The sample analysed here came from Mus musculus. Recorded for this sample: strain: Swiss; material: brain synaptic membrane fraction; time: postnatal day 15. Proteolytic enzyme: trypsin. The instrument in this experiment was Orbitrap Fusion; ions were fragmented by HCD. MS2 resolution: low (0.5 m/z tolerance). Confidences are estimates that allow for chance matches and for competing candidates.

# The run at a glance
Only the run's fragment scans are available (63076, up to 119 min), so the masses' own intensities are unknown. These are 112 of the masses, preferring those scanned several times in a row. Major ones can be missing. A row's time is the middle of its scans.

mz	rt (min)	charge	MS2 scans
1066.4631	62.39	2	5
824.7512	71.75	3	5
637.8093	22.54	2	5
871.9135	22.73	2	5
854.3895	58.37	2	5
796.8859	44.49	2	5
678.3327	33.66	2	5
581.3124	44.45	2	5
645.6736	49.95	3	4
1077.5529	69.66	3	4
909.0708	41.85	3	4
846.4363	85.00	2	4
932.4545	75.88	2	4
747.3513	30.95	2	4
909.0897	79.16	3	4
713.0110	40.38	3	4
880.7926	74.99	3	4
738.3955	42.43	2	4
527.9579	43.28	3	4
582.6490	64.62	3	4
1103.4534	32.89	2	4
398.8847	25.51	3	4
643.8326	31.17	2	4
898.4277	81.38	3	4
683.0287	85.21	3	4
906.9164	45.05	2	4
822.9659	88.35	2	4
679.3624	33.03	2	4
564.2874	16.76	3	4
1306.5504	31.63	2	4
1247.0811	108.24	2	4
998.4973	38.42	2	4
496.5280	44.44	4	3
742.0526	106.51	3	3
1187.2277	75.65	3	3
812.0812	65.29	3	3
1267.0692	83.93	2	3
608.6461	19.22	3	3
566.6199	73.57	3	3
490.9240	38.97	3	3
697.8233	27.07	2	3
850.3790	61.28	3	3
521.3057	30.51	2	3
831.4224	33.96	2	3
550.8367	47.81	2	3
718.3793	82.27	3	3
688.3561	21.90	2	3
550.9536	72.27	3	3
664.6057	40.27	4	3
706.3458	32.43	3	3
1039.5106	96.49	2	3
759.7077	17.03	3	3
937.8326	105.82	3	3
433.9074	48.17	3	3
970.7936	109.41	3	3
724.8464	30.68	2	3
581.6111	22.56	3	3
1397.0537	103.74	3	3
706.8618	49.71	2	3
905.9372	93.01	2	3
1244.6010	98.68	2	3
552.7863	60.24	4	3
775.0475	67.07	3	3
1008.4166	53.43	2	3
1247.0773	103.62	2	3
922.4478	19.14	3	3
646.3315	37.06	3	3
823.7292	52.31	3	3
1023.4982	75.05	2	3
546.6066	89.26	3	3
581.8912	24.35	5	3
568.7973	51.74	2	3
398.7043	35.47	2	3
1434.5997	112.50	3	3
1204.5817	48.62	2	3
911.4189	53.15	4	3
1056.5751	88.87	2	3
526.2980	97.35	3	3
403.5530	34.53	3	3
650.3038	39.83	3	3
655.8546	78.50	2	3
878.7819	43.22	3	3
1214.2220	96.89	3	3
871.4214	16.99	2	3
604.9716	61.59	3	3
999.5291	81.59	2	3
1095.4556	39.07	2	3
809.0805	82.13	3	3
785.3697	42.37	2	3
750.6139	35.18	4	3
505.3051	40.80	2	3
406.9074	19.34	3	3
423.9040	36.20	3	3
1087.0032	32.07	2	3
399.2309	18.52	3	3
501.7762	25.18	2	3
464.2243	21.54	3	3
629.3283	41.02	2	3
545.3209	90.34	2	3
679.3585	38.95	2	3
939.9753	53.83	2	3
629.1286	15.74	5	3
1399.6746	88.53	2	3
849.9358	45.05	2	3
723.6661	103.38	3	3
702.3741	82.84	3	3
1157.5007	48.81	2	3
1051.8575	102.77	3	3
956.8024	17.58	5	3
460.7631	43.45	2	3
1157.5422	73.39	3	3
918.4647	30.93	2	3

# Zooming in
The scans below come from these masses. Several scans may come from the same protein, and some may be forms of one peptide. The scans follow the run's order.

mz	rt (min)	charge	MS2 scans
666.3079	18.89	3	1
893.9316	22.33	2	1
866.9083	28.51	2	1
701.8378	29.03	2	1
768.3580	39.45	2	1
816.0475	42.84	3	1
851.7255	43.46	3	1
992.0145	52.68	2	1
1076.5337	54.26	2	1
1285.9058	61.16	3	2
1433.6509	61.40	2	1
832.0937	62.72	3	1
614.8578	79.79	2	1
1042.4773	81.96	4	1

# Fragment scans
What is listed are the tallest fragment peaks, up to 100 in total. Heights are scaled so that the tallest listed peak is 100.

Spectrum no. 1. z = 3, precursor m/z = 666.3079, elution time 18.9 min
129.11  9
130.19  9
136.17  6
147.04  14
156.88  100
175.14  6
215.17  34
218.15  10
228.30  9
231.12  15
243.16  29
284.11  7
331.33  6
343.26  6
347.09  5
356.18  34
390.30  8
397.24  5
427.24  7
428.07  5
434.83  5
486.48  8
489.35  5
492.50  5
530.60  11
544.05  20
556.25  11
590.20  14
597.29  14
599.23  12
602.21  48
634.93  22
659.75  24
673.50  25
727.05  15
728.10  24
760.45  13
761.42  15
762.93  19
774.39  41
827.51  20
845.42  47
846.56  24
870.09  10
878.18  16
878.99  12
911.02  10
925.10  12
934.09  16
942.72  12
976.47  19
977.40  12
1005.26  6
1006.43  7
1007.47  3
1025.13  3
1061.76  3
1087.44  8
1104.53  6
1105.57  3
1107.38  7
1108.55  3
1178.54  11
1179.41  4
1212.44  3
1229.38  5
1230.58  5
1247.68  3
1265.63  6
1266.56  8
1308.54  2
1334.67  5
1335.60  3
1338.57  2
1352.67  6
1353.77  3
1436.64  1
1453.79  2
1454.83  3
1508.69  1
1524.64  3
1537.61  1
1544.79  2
Peak identities:
ion	m/z
a2	215.17
b2	243.16
b5	544.05
y17(2+)	827.51
y16(2+)	762.93
y18(2+)	878.18
y1	147.04
y12(2+)	590.20
y8	760.45
y19(2+)	942.72
y12	1178.54
y2	218.15
y1-H2O	129.11
y10	1006.43
y11	1107.38
y13	1265.63
b11-H2O	1104.53
y14	1352.67
y14-H2O	1334.67
y12+i	1179.41
b11-H2O+i	1105.57
y11+i	1108.55
y10+i	1007.47
y16	1524.64
y14+i	1353.77
y15	1453.79
Putative IDs:
1) IETEATSSATMDGGKDANAK - almost certain

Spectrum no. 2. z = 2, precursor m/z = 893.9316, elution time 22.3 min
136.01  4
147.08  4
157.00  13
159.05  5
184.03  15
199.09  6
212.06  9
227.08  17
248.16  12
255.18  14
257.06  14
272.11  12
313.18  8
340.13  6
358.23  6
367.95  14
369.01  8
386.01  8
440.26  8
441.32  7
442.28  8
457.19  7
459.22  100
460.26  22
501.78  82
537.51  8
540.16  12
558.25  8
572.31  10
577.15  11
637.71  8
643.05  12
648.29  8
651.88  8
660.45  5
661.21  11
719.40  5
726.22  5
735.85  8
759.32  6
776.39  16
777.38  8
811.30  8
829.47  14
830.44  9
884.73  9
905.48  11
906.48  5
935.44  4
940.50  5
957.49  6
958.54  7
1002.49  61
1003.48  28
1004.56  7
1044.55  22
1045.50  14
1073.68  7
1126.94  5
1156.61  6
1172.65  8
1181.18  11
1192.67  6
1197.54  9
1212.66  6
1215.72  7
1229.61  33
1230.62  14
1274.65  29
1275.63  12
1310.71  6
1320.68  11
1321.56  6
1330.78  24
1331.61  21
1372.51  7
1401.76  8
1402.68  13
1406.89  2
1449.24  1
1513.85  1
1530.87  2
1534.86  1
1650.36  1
Peak identities:
ion	m/z
y4	459.22
y12	1229.61
y13	1330.78
y4+i	460.26
y10	1044.55
y13+i	1331.61
y12+i	1230.62
y8	829.47
y10+i	1045.50
b6-H2O	540.16
y2	248.16
y5	572.31
parent-H2O(2+)	884.73
b13-H2O	1197.54
b5-NH3	440.26
y4-NH3	442.28
b6	558.25
y14	1401.76
y11	1172.65
b10	958.54
b5	457.19
b13	1215.72
a4	358.23
b14-H2O	1310.71
y12-NH3	1212.66
y9	957.49
b8-NH3	726.22
a2	159.05
y1	147.08
Putative IDs:
1) EGAQATGQSQGEALPNTK - almost certain

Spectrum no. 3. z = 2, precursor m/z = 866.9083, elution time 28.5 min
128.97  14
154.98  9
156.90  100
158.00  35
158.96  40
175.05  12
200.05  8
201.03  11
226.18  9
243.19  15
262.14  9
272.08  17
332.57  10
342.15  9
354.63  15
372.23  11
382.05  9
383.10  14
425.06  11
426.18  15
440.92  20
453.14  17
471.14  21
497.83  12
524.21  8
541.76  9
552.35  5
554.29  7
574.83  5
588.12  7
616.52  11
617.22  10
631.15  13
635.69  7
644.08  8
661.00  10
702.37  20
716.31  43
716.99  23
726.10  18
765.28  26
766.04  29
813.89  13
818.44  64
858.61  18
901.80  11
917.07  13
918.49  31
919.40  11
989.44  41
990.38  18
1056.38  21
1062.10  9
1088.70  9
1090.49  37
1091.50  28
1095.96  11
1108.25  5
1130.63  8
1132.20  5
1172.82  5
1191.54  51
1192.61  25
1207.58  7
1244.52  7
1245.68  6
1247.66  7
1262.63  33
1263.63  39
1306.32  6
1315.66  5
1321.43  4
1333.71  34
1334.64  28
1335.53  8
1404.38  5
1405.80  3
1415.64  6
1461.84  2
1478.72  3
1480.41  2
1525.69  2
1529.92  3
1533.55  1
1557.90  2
Peak identities:
ion	m/z
y13	1191.54
a9	716.31
y11	989.44
y12	1090.49
y15	1333.71
y14	1262.63
y10	918.49
y12+i	1091.50
y15+i	1334.64
y13+i	1192.61
b6	471.14
y8	702.37
y11+i	990.38
b3	272.08
b6-H2O	453.14
y1	175.05
a5	372.23
b2	201.03
y10+i	919.40
b7-H2O	524.21
y14-H2O	1244.52
y14-H2O+i	1245.68
y15-H2O	1315.66
y17	1461.84
Putative IDs:
1) AEAGAAATTASEAGAEAGAR - almost certain

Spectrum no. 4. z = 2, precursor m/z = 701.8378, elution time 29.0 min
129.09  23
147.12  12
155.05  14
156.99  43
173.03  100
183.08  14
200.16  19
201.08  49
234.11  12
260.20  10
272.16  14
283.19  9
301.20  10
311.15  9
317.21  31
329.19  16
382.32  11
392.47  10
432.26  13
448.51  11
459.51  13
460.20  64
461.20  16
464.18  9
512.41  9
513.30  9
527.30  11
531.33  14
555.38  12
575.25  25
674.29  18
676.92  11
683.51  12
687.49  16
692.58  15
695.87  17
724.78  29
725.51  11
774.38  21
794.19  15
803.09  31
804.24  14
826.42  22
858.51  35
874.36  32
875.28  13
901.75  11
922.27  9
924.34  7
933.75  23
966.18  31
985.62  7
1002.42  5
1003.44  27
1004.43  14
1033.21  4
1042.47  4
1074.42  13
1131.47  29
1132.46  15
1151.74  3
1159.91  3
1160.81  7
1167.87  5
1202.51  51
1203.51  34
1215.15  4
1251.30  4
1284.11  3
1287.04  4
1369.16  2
Peak identities:
ion	m/z
a2	173.03
y4	460.20
y12	1202.51
b2	201.08
y12+i	1203.51
y8	874.36
y11	1131.47
y9	1003.44
y5	575.25
y1-H2O	129.09
y6	674.29
y4+i	461.20
b4	329.19
y11+i	1132.46
b3	272.16
y9+i	1004.43
b2-H2O	183.08
y10	1074.42
y8+i	875.28
y1	147.12
y2	234.11
b5-H2O	382.32
a4	301.20
b4-H2O	311.15
Putative IDs:
1) TVAGAEAEVDPESK - almost certain

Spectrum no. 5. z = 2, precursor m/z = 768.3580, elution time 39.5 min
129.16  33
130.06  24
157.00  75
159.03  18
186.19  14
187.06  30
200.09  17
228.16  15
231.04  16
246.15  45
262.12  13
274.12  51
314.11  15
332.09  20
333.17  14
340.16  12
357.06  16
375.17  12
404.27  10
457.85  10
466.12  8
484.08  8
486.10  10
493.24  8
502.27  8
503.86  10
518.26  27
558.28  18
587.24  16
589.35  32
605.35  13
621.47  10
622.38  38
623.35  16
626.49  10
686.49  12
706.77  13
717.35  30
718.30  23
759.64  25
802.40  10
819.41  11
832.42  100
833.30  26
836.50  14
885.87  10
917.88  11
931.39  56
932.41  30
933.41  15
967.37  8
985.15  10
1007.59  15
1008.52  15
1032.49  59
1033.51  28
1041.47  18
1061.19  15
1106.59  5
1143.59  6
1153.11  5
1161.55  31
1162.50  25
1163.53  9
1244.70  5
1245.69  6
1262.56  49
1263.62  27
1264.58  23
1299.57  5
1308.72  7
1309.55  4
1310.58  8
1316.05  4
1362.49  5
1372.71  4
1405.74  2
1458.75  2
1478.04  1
Peak identities:
ion	m/z
y8	832.42
y10	1032.49
y9	931.39
b2	274.12
y12	1262.56
a2	246.15
y6	589.35
y11	1161.55
y7	717.35
y9+i	932.41
y10+i	1033.51
y12+i	1263.62
y5	518.26
y8+i	833.30
parent-H2O(2+)	759.64
y11+i	1162.50
immonium W	159.03
b3-H2O	357.06
b5-H2O	587.24
y3	333.17
y2	262.12
b5	605.35
b3	375.17
b7	819.41
b4-H2O	486.10
y4	404.27
y11-H2O	1143.59
y12-NH3	1245.69
y12-H2O	1244.70
Putative IDs:
1) SWTETVDQANAASR - almost certain

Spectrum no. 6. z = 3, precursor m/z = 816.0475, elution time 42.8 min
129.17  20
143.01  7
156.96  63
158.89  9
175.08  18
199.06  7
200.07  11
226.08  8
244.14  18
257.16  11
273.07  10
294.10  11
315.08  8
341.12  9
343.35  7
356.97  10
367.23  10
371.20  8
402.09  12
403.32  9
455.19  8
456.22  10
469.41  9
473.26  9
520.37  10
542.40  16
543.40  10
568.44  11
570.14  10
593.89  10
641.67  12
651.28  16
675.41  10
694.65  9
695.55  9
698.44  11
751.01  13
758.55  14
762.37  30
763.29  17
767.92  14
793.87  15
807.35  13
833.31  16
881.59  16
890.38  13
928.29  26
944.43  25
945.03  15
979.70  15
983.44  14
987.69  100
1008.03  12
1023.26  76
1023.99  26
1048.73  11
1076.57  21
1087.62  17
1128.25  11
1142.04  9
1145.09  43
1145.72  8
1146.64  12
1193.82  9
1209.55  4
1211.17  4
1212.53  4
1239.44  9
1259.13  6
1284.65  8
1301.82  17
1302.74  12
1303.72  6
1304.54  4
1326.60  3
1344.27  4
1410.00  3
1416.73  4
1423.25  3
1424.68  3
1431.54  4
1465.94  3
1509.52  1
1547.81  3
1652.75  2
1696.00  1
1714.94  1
Peak identities:
ion	m/z
y19(2+)	987.69
y20(2+)	1023.26
y1-H2O	156.96
y7	762.37
y9-NH3 or y18(2+)	944.43
y10	1076.57
y1	175.08
y21(2+)	1087.62
y7+i	763.29
y8	833.31
y12(2+)	651.28
b16(2+)	807.35
b4	402.09
b3	273.07
y3-H2O or b5-NH3	456.22
y6	675.41
b5	473.26
b5-H2O	455.19
y12-NH3	1284.65
y13	1416.73
Putative IDs:
1) ASNEASGGSRLDPQDQASGGSWIR - almost certain

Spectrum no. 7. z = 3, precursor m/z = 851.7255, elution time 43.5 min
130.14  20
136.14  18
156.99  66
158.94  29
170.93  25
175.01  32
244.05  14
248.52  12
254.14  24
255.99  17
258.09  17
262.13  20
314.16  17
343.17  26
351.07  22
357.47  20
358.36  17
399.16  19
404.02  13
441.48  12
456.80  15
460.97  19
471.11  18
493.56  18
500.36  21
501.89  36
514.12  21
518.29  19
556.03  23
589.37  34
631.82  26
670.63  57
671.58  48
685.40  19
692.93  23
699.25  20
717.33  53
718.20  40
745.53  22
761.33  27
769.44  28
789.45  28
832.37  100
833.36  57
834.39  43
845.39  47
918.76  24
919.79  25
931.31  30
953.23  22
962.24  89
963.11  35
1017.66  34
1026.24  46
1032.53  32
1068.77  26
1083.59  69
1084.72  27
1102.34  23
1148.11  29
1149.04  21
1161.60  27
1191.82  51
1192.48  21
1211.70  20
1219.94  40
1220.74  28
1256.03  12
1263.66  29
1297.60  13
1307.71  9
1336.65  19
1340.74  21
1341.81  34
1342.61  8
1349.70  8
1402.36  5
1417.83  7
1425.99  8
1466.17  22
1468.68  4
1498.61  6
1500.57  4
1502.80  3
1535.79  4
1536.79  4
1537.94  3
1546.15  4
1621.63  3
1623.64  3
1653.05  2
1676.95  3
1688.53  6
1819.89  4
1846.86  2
Peak identities:
ion	m/z
y8	832.37
y18(2+)	962.24
y20(2+)	1083.59
y1-H2O	156.99
y8+i	833.36
y7 or b7	717.33
y22(2+)	1191.82
parent-H2O(3+)	845.39
y19(2+)	1026.24
y23(2+)	1219.94
y6	589.37
y1	175.01
y10	1032.53
y9	931.31
immonium W	158.94
y21(2+)	1148.11
b14(2+)	761.33
y11	1161.60
y12(2+)	631.82
b2	170.93
y17(2+) or b17(2+)	918.76
y5-H2O or b10-H2O(2+)	500.36
y2	262.13
b7-H2O or y7-H2O	699.25
y5	518.29
b3	258.09
y2-H2O	244.05
y4	404.02
y14+i	1536.79
y14	1535.79
b14-H2O	1502.80
b15	1621.63
Putative IDs:
1) LGSEDQSSGRSWTETVDQANAASR with an M+1 precursor - almost certain

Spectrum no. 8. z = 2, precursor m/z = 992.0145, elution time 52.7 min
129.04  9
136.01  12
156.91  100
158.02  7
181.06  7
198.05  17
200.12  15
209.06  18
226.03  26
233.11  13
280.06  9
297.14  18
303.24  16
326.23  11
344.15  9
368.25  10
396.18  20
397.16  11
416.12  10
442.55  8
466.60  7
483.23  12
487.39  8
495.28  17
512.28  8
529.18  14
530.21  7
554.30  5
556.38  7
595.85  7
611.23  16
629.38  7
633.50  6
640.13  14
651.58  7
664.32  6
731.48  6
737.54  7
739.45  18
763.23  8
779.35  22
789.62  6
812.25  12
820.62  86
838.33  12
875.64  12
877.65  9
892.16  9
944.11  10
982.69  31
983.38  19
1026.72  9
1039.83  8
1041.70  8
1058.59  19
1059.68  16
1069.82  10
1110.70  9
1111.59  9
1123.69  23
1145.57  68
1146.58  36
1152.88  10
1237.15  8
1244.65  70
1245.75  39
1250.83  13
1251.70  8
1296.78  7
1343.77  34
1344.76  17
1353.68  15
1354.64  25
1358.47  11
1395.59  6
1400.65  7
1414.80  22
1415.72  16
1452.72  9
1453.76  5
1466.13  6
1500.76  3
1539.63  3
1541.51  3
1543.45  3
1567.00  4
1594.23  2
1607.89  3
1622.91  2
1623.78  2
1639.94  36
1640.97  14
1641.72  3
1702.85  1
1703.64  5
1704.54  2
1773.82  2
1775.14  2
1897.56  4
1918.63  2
Peak identities:
ion	m/z
y16(2+)	820.62
y12	1244.65
y11	1145.57
y12+i	1245.75
y16	1639.94
y11+i	1146.58
y13	1343.77
parent-H2O(2+)	982.69
y14	1414.80
y10	1058.59
b8	739.45
y13+i	1344.76
b3-H2O	198.05
y10+i	1059.68
y3	303.24
y14+i	1415.72
y16+i	1640.97
y17-H2O(2+)	875.64
b9	838.33
b4-H2O	326.23
b4	344.15
y10-NH3	1041.70
y5-NH3	512.28
y16-NH3	1622.91
y16-NH3+i	1623.78
Putative IDs:
1) GSAQPQAVVSSQNEALLGAR - highly likely

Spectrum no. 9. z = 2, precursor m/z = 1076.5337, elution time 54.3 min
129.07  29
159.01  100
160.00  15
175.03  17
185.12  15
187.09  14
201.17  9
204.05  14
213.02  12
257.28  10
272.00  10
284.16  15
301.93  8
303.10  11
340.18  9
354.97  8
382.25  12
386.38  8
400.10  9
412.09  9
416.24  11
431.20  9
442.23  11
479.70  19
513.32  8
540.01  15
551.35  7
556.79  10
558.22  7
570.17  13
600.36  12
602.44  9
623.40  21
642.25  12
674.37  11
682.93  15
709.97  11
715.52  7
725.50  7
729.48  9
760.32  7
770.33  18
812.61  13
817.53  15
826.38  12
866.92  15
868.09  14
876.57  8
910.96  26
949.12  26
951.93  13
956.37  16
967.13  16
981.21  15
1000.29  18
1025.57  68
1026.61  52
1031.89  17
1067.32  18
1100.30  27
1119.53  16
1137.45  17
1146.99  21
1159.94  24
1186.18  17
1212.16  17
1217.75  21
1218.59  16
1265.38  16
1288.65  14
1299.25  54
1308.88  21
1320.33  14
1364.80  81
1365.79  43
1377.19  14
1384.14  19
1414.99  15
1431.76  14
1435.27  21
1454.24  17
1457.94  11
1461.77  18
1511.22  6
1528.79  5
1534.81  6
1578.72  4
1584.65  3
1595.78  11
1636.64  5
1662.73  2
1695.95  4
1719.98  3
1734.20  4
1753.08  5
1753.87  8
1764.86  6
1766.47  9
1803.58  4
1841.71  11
Peak identities:
ion	m/z
y13	1364.80
y10	1025.57
y10+i	1026.61
y13+i	1365.79
b9-H2O	770.33
y1	175.03
y13(2+)	682.93
y6	600.36
b5-H2O	382.25
y3	303.10
y4	416.24
b3	272.00
y7	729.48
b2	201.17
b5	400.10
b7	558.22
a9	760.32
b16-H2O	1534.81
y17	1753.08
y16	1695.95
b18-NH3	1719.98
Putative IDs:
1) AEAGAGTTEPNQPQAEALLGAR - almost certain

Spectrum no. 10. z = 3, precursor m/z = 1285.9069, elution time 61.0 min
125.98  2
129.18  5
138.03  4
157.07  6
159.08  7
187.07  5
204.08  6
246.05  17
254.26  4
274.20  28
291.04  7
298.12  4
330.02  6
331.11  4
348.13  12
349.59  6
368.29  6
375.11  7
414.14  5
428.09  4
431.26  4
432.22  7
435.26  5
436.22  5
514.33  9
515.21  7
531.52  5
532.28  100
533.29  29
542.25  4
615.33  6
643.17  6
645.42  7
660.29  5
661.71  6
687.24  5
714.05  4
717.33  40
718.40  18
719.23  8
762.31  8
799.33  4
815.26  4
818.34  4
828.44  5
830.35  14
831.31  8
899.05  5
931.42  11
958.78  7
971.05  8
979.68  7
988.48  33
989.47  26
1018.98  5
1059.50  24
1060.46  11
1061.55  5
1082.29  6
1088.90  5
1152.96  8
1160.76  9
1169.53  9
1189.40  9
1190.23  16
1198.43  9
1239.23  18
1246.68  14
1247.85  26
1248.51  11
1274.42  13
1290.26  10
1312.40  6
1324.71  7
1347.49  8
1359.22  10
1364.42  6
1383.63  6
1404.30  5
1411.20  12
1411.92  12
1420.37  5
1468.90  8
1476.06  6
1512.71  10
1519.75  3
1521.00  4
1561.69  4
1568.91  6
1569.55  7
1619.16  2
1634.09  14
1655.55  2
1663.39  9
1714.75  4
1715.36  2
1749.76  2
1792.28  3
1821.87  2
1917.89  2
Peak identities:
ion	m/z
y6	532.28
y8	717.33
y11	988.48
b2 or y3-NH3	274.20
y11+i	989.47
y25(2+)	1247.85
y12	1059.50
y8+i	718.40
a2	246.05
y24-H2O(2+)	1190.23
y33(2+)	1634.09
y9	830.35
y29(2+)	1411.20
y4	348.13
y10	931.42
y12+i	1060.46
b23(2+)	1169.53
y6-H2O	514.33
y9+i	831.31
y30(2+)	1468.90
y27(2+)	1347.49
b4	432.22
y3	291.04
b3	375.11
immonium W	159.08
b4-H2O	414.14
b7-H2O	687.24
y5	435.26
y7	660.29
b8-H2O	815.26
y19	1821.87
Putative IDs:
1) SWTGTGDQSDGAAKPGFENQTSDEGSWAGTIGQPSGGSK - almost certain

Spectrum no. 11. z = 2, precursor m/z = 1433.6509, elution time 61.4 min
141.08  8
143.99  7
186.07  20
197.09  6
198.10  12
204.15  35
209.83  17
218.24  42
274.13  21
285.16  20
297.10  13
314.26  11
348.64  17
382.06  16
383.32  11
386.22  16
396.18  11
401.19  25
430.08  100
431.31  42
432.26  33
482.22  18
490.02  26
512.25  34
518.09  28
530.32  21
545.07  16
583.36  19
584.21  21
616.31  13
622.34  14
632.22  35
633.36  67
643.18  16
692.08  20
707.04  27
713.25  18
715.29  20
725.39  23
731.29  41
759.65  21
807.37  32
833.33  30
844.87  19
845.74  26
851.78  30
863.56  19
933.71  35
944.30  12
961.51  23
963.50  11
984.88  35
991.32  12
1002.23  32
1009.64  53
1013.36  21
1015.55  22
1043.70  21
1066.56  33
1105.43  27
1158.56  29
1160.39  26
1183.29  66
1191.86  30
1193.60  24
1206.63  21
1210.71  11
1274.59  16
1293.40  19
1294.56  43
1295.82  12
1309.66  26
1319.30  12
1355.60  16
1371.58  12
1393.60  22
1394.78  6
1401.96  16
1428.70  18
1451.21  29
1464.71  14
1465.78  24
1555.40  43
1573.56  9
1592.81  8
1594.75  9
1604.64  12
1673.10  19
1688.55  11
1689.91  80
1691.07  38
Peak identities:
ion	m/z
y4	430.08
y16	1689.91
y12	1294.56
y2	218.24
b7	731.29
y16+i	1691.07
y6 or b6	632.22
b11-H2O	1158.56
b5	518.09
b4-H2O	401.19
y11	1193.60
y13	1393.60
b7-H2O	713.25
y14	1464.71
y9	991.32
y15	1592.81
y13+i	1394.78
Putative IDs:
1) AMTDVNVTDTQPQAVTSDQ(+0.98)TEAMPDAK with an M+1 precursor - highly likely

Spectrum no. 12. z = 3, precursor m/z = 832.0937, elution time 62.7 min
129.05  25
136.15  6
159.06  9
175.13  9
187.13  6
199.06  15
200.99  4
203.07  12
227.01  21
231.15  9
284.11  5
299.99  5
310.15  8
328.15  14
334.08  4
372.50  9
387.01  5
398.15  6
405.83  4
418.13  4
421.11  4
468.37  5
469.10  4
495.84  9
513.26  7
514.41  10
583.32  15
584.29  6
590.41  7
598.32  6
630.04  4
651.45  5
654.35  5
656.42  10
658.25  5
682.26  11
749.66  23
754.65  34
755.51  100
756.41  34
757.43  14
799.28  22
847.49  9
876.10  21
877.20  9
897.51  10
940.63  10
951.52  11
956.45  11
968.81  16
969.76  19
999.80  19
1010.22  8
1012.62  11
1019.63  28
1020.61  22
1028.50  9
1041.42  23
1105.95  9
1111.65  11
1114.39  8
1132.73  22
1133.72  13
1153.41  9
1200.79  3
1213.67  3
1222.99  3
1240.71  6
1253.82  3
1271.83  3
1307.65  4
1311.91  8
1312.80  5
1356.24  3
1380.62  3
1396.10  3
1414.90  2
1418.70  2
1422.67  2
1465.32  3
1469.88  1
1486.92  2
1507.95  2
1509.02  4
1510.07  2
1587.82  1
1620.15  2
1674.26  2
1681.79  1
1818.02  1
Peak identities:
ion	m/z
y22(3+)	755.51
y14(2+)	754.65
y20(2+)	1019.63
y22(2+)	1132.73
b16(2+)	799.28
y17(2+)	876.10
y19(2+)	968.81
y5	583.32
b3	328.15
a2	203.07
y10	1111.65
y9	1012.62
b19(2+)	956.45
y12(2+)	656.42
y18(2+)	940.63
y8	897.51
y16(2+)	847.49
b2	231.15
y1	175.13
b3-H2O	310.15
y5+i	584.29
y11	1240.71
y4-H2O	468.37
y7(2+)	405.83
y14	1507.95
Putative IDs:
1) TEPETGEGGEPVAEVDSKVPVLVR - almost certain

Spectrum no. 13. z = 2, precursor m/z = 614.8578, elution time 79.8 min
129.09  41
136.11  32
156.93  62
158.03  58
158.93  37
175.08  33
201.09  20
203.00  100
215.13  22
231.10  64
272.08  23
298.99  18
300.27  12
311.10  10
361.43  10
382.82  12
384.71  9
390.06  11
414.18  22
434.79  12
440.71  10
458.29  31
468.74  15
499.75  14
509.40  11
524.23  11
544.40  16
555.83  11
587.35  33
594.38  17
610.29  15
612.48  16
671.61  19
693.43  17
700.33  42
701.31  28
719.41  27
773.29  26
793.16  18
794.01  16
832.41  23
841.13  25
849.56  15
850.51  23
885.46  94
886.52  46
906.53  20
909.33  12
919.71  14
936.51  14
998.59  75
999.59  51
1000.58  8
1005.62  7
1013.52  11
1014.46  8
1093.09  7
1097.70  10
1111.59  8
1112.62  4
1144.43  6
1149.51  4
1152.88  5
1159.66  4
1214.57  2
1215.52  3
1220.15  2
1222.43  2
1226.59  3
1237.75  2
Peak identities:
ion	m/z
a2	203.00
y8	885.46
y9	998.59
b2	231.10
y9+i	999.59
y8+i	886.52
y6	700.33
y5	587.35
y1	175.08
y4	458.29
y9(2+)	499.75
y10	1097.70
Putative IDs:
1) MVIGQLEGILR - almost certain

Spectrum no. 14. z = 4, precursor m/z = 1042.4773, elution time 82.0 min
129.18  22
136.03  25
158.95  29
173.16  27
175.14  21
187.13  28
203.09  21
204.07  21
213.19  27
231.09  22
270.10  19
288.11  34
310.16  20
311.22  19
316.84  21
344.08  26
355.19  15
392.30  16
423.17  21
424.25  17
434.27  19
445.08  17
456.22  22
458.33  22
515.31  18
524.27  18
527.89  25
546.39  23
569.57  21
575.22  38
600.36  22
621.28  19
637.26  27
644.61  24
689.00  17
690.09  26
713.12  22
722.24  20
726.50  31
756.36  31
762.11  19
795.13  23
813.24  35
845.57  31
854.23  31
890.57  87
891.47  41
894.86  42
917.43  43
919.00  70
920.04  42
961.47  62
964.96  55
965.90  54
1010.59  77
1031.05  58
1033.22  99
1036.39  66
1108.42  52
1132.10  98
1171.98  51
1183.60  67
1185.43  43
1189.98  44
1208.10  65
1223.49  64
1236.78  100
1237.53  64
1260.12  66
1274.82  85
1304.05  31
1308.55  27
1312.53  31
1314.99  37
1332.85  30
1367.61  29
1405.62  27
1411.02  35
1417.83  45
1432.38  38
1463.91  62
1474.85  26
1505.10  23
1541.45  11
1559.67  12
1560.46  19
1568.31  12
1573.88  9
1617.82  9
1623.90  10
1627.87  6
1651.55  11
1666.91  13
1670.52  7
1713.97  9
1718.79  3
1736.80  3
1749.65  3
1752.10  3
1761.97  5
Peak identities: no assignments
Putative IDs: unknown

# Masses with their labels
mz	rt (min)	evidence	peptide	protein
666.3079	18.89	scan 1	IETEATSSATMDGGKDANAK	Armcx4
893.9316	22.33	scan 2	EGAQATGQSQGEALPNTK	Armcx4
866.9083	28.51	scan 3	AEAGAAATTASEAGAEAGAR	Armcx4
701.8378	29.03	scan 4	TVAGAEAEVDPESK	Armcx4
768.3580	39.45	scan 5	SWTETVDQANAASR	Armcx4
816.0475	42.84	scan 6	ASNEASGGSRLDPQDQASGGSWIR	Armcx4
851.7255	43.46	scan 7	LGSEDQSSGRSWTETVDQANAASR with an M+1 precursor	Armcx4
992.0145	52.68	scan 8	GSAQPQAVVSSQNEALLGAR	Armcx4
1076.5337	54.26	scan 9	AEAGAGTTEPNQPQAEALLGAR	Armcx4
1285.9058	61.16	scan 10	SWTGTGDQSDGAAKPGFENQTSDEGSWAGTIGQPSGGSK	Armcx4
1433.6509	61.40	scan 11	AMTDVNVTDTQPQAVTSDQ(+0.98)TEAMPDAK with an M+1 precursor	Armcx4
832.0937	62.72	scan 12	TEPETGEGGEPVAEVDSKVPVLVR	Armcx4
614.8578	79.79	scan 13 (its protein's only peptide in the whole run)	MVIGQLEGILR	Insyn1 (rests on one peptide)
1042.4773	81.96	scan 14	unknown	-

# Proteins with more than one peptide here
- Scans 1, 2, 3, 4, 5, 6, 7, 8, 9, 10, 11 and 12: 12 peptides of Armadillo repeat containing, X-linked 4 (Armcx4, E9PWM3). These scans cover residues 75-98, 368-414, 485-502, 750-771, 865-884, 1173-1196, 1243-1281, 1546-1569, 1669-1682 and 1707-1726 of its 2356 residues.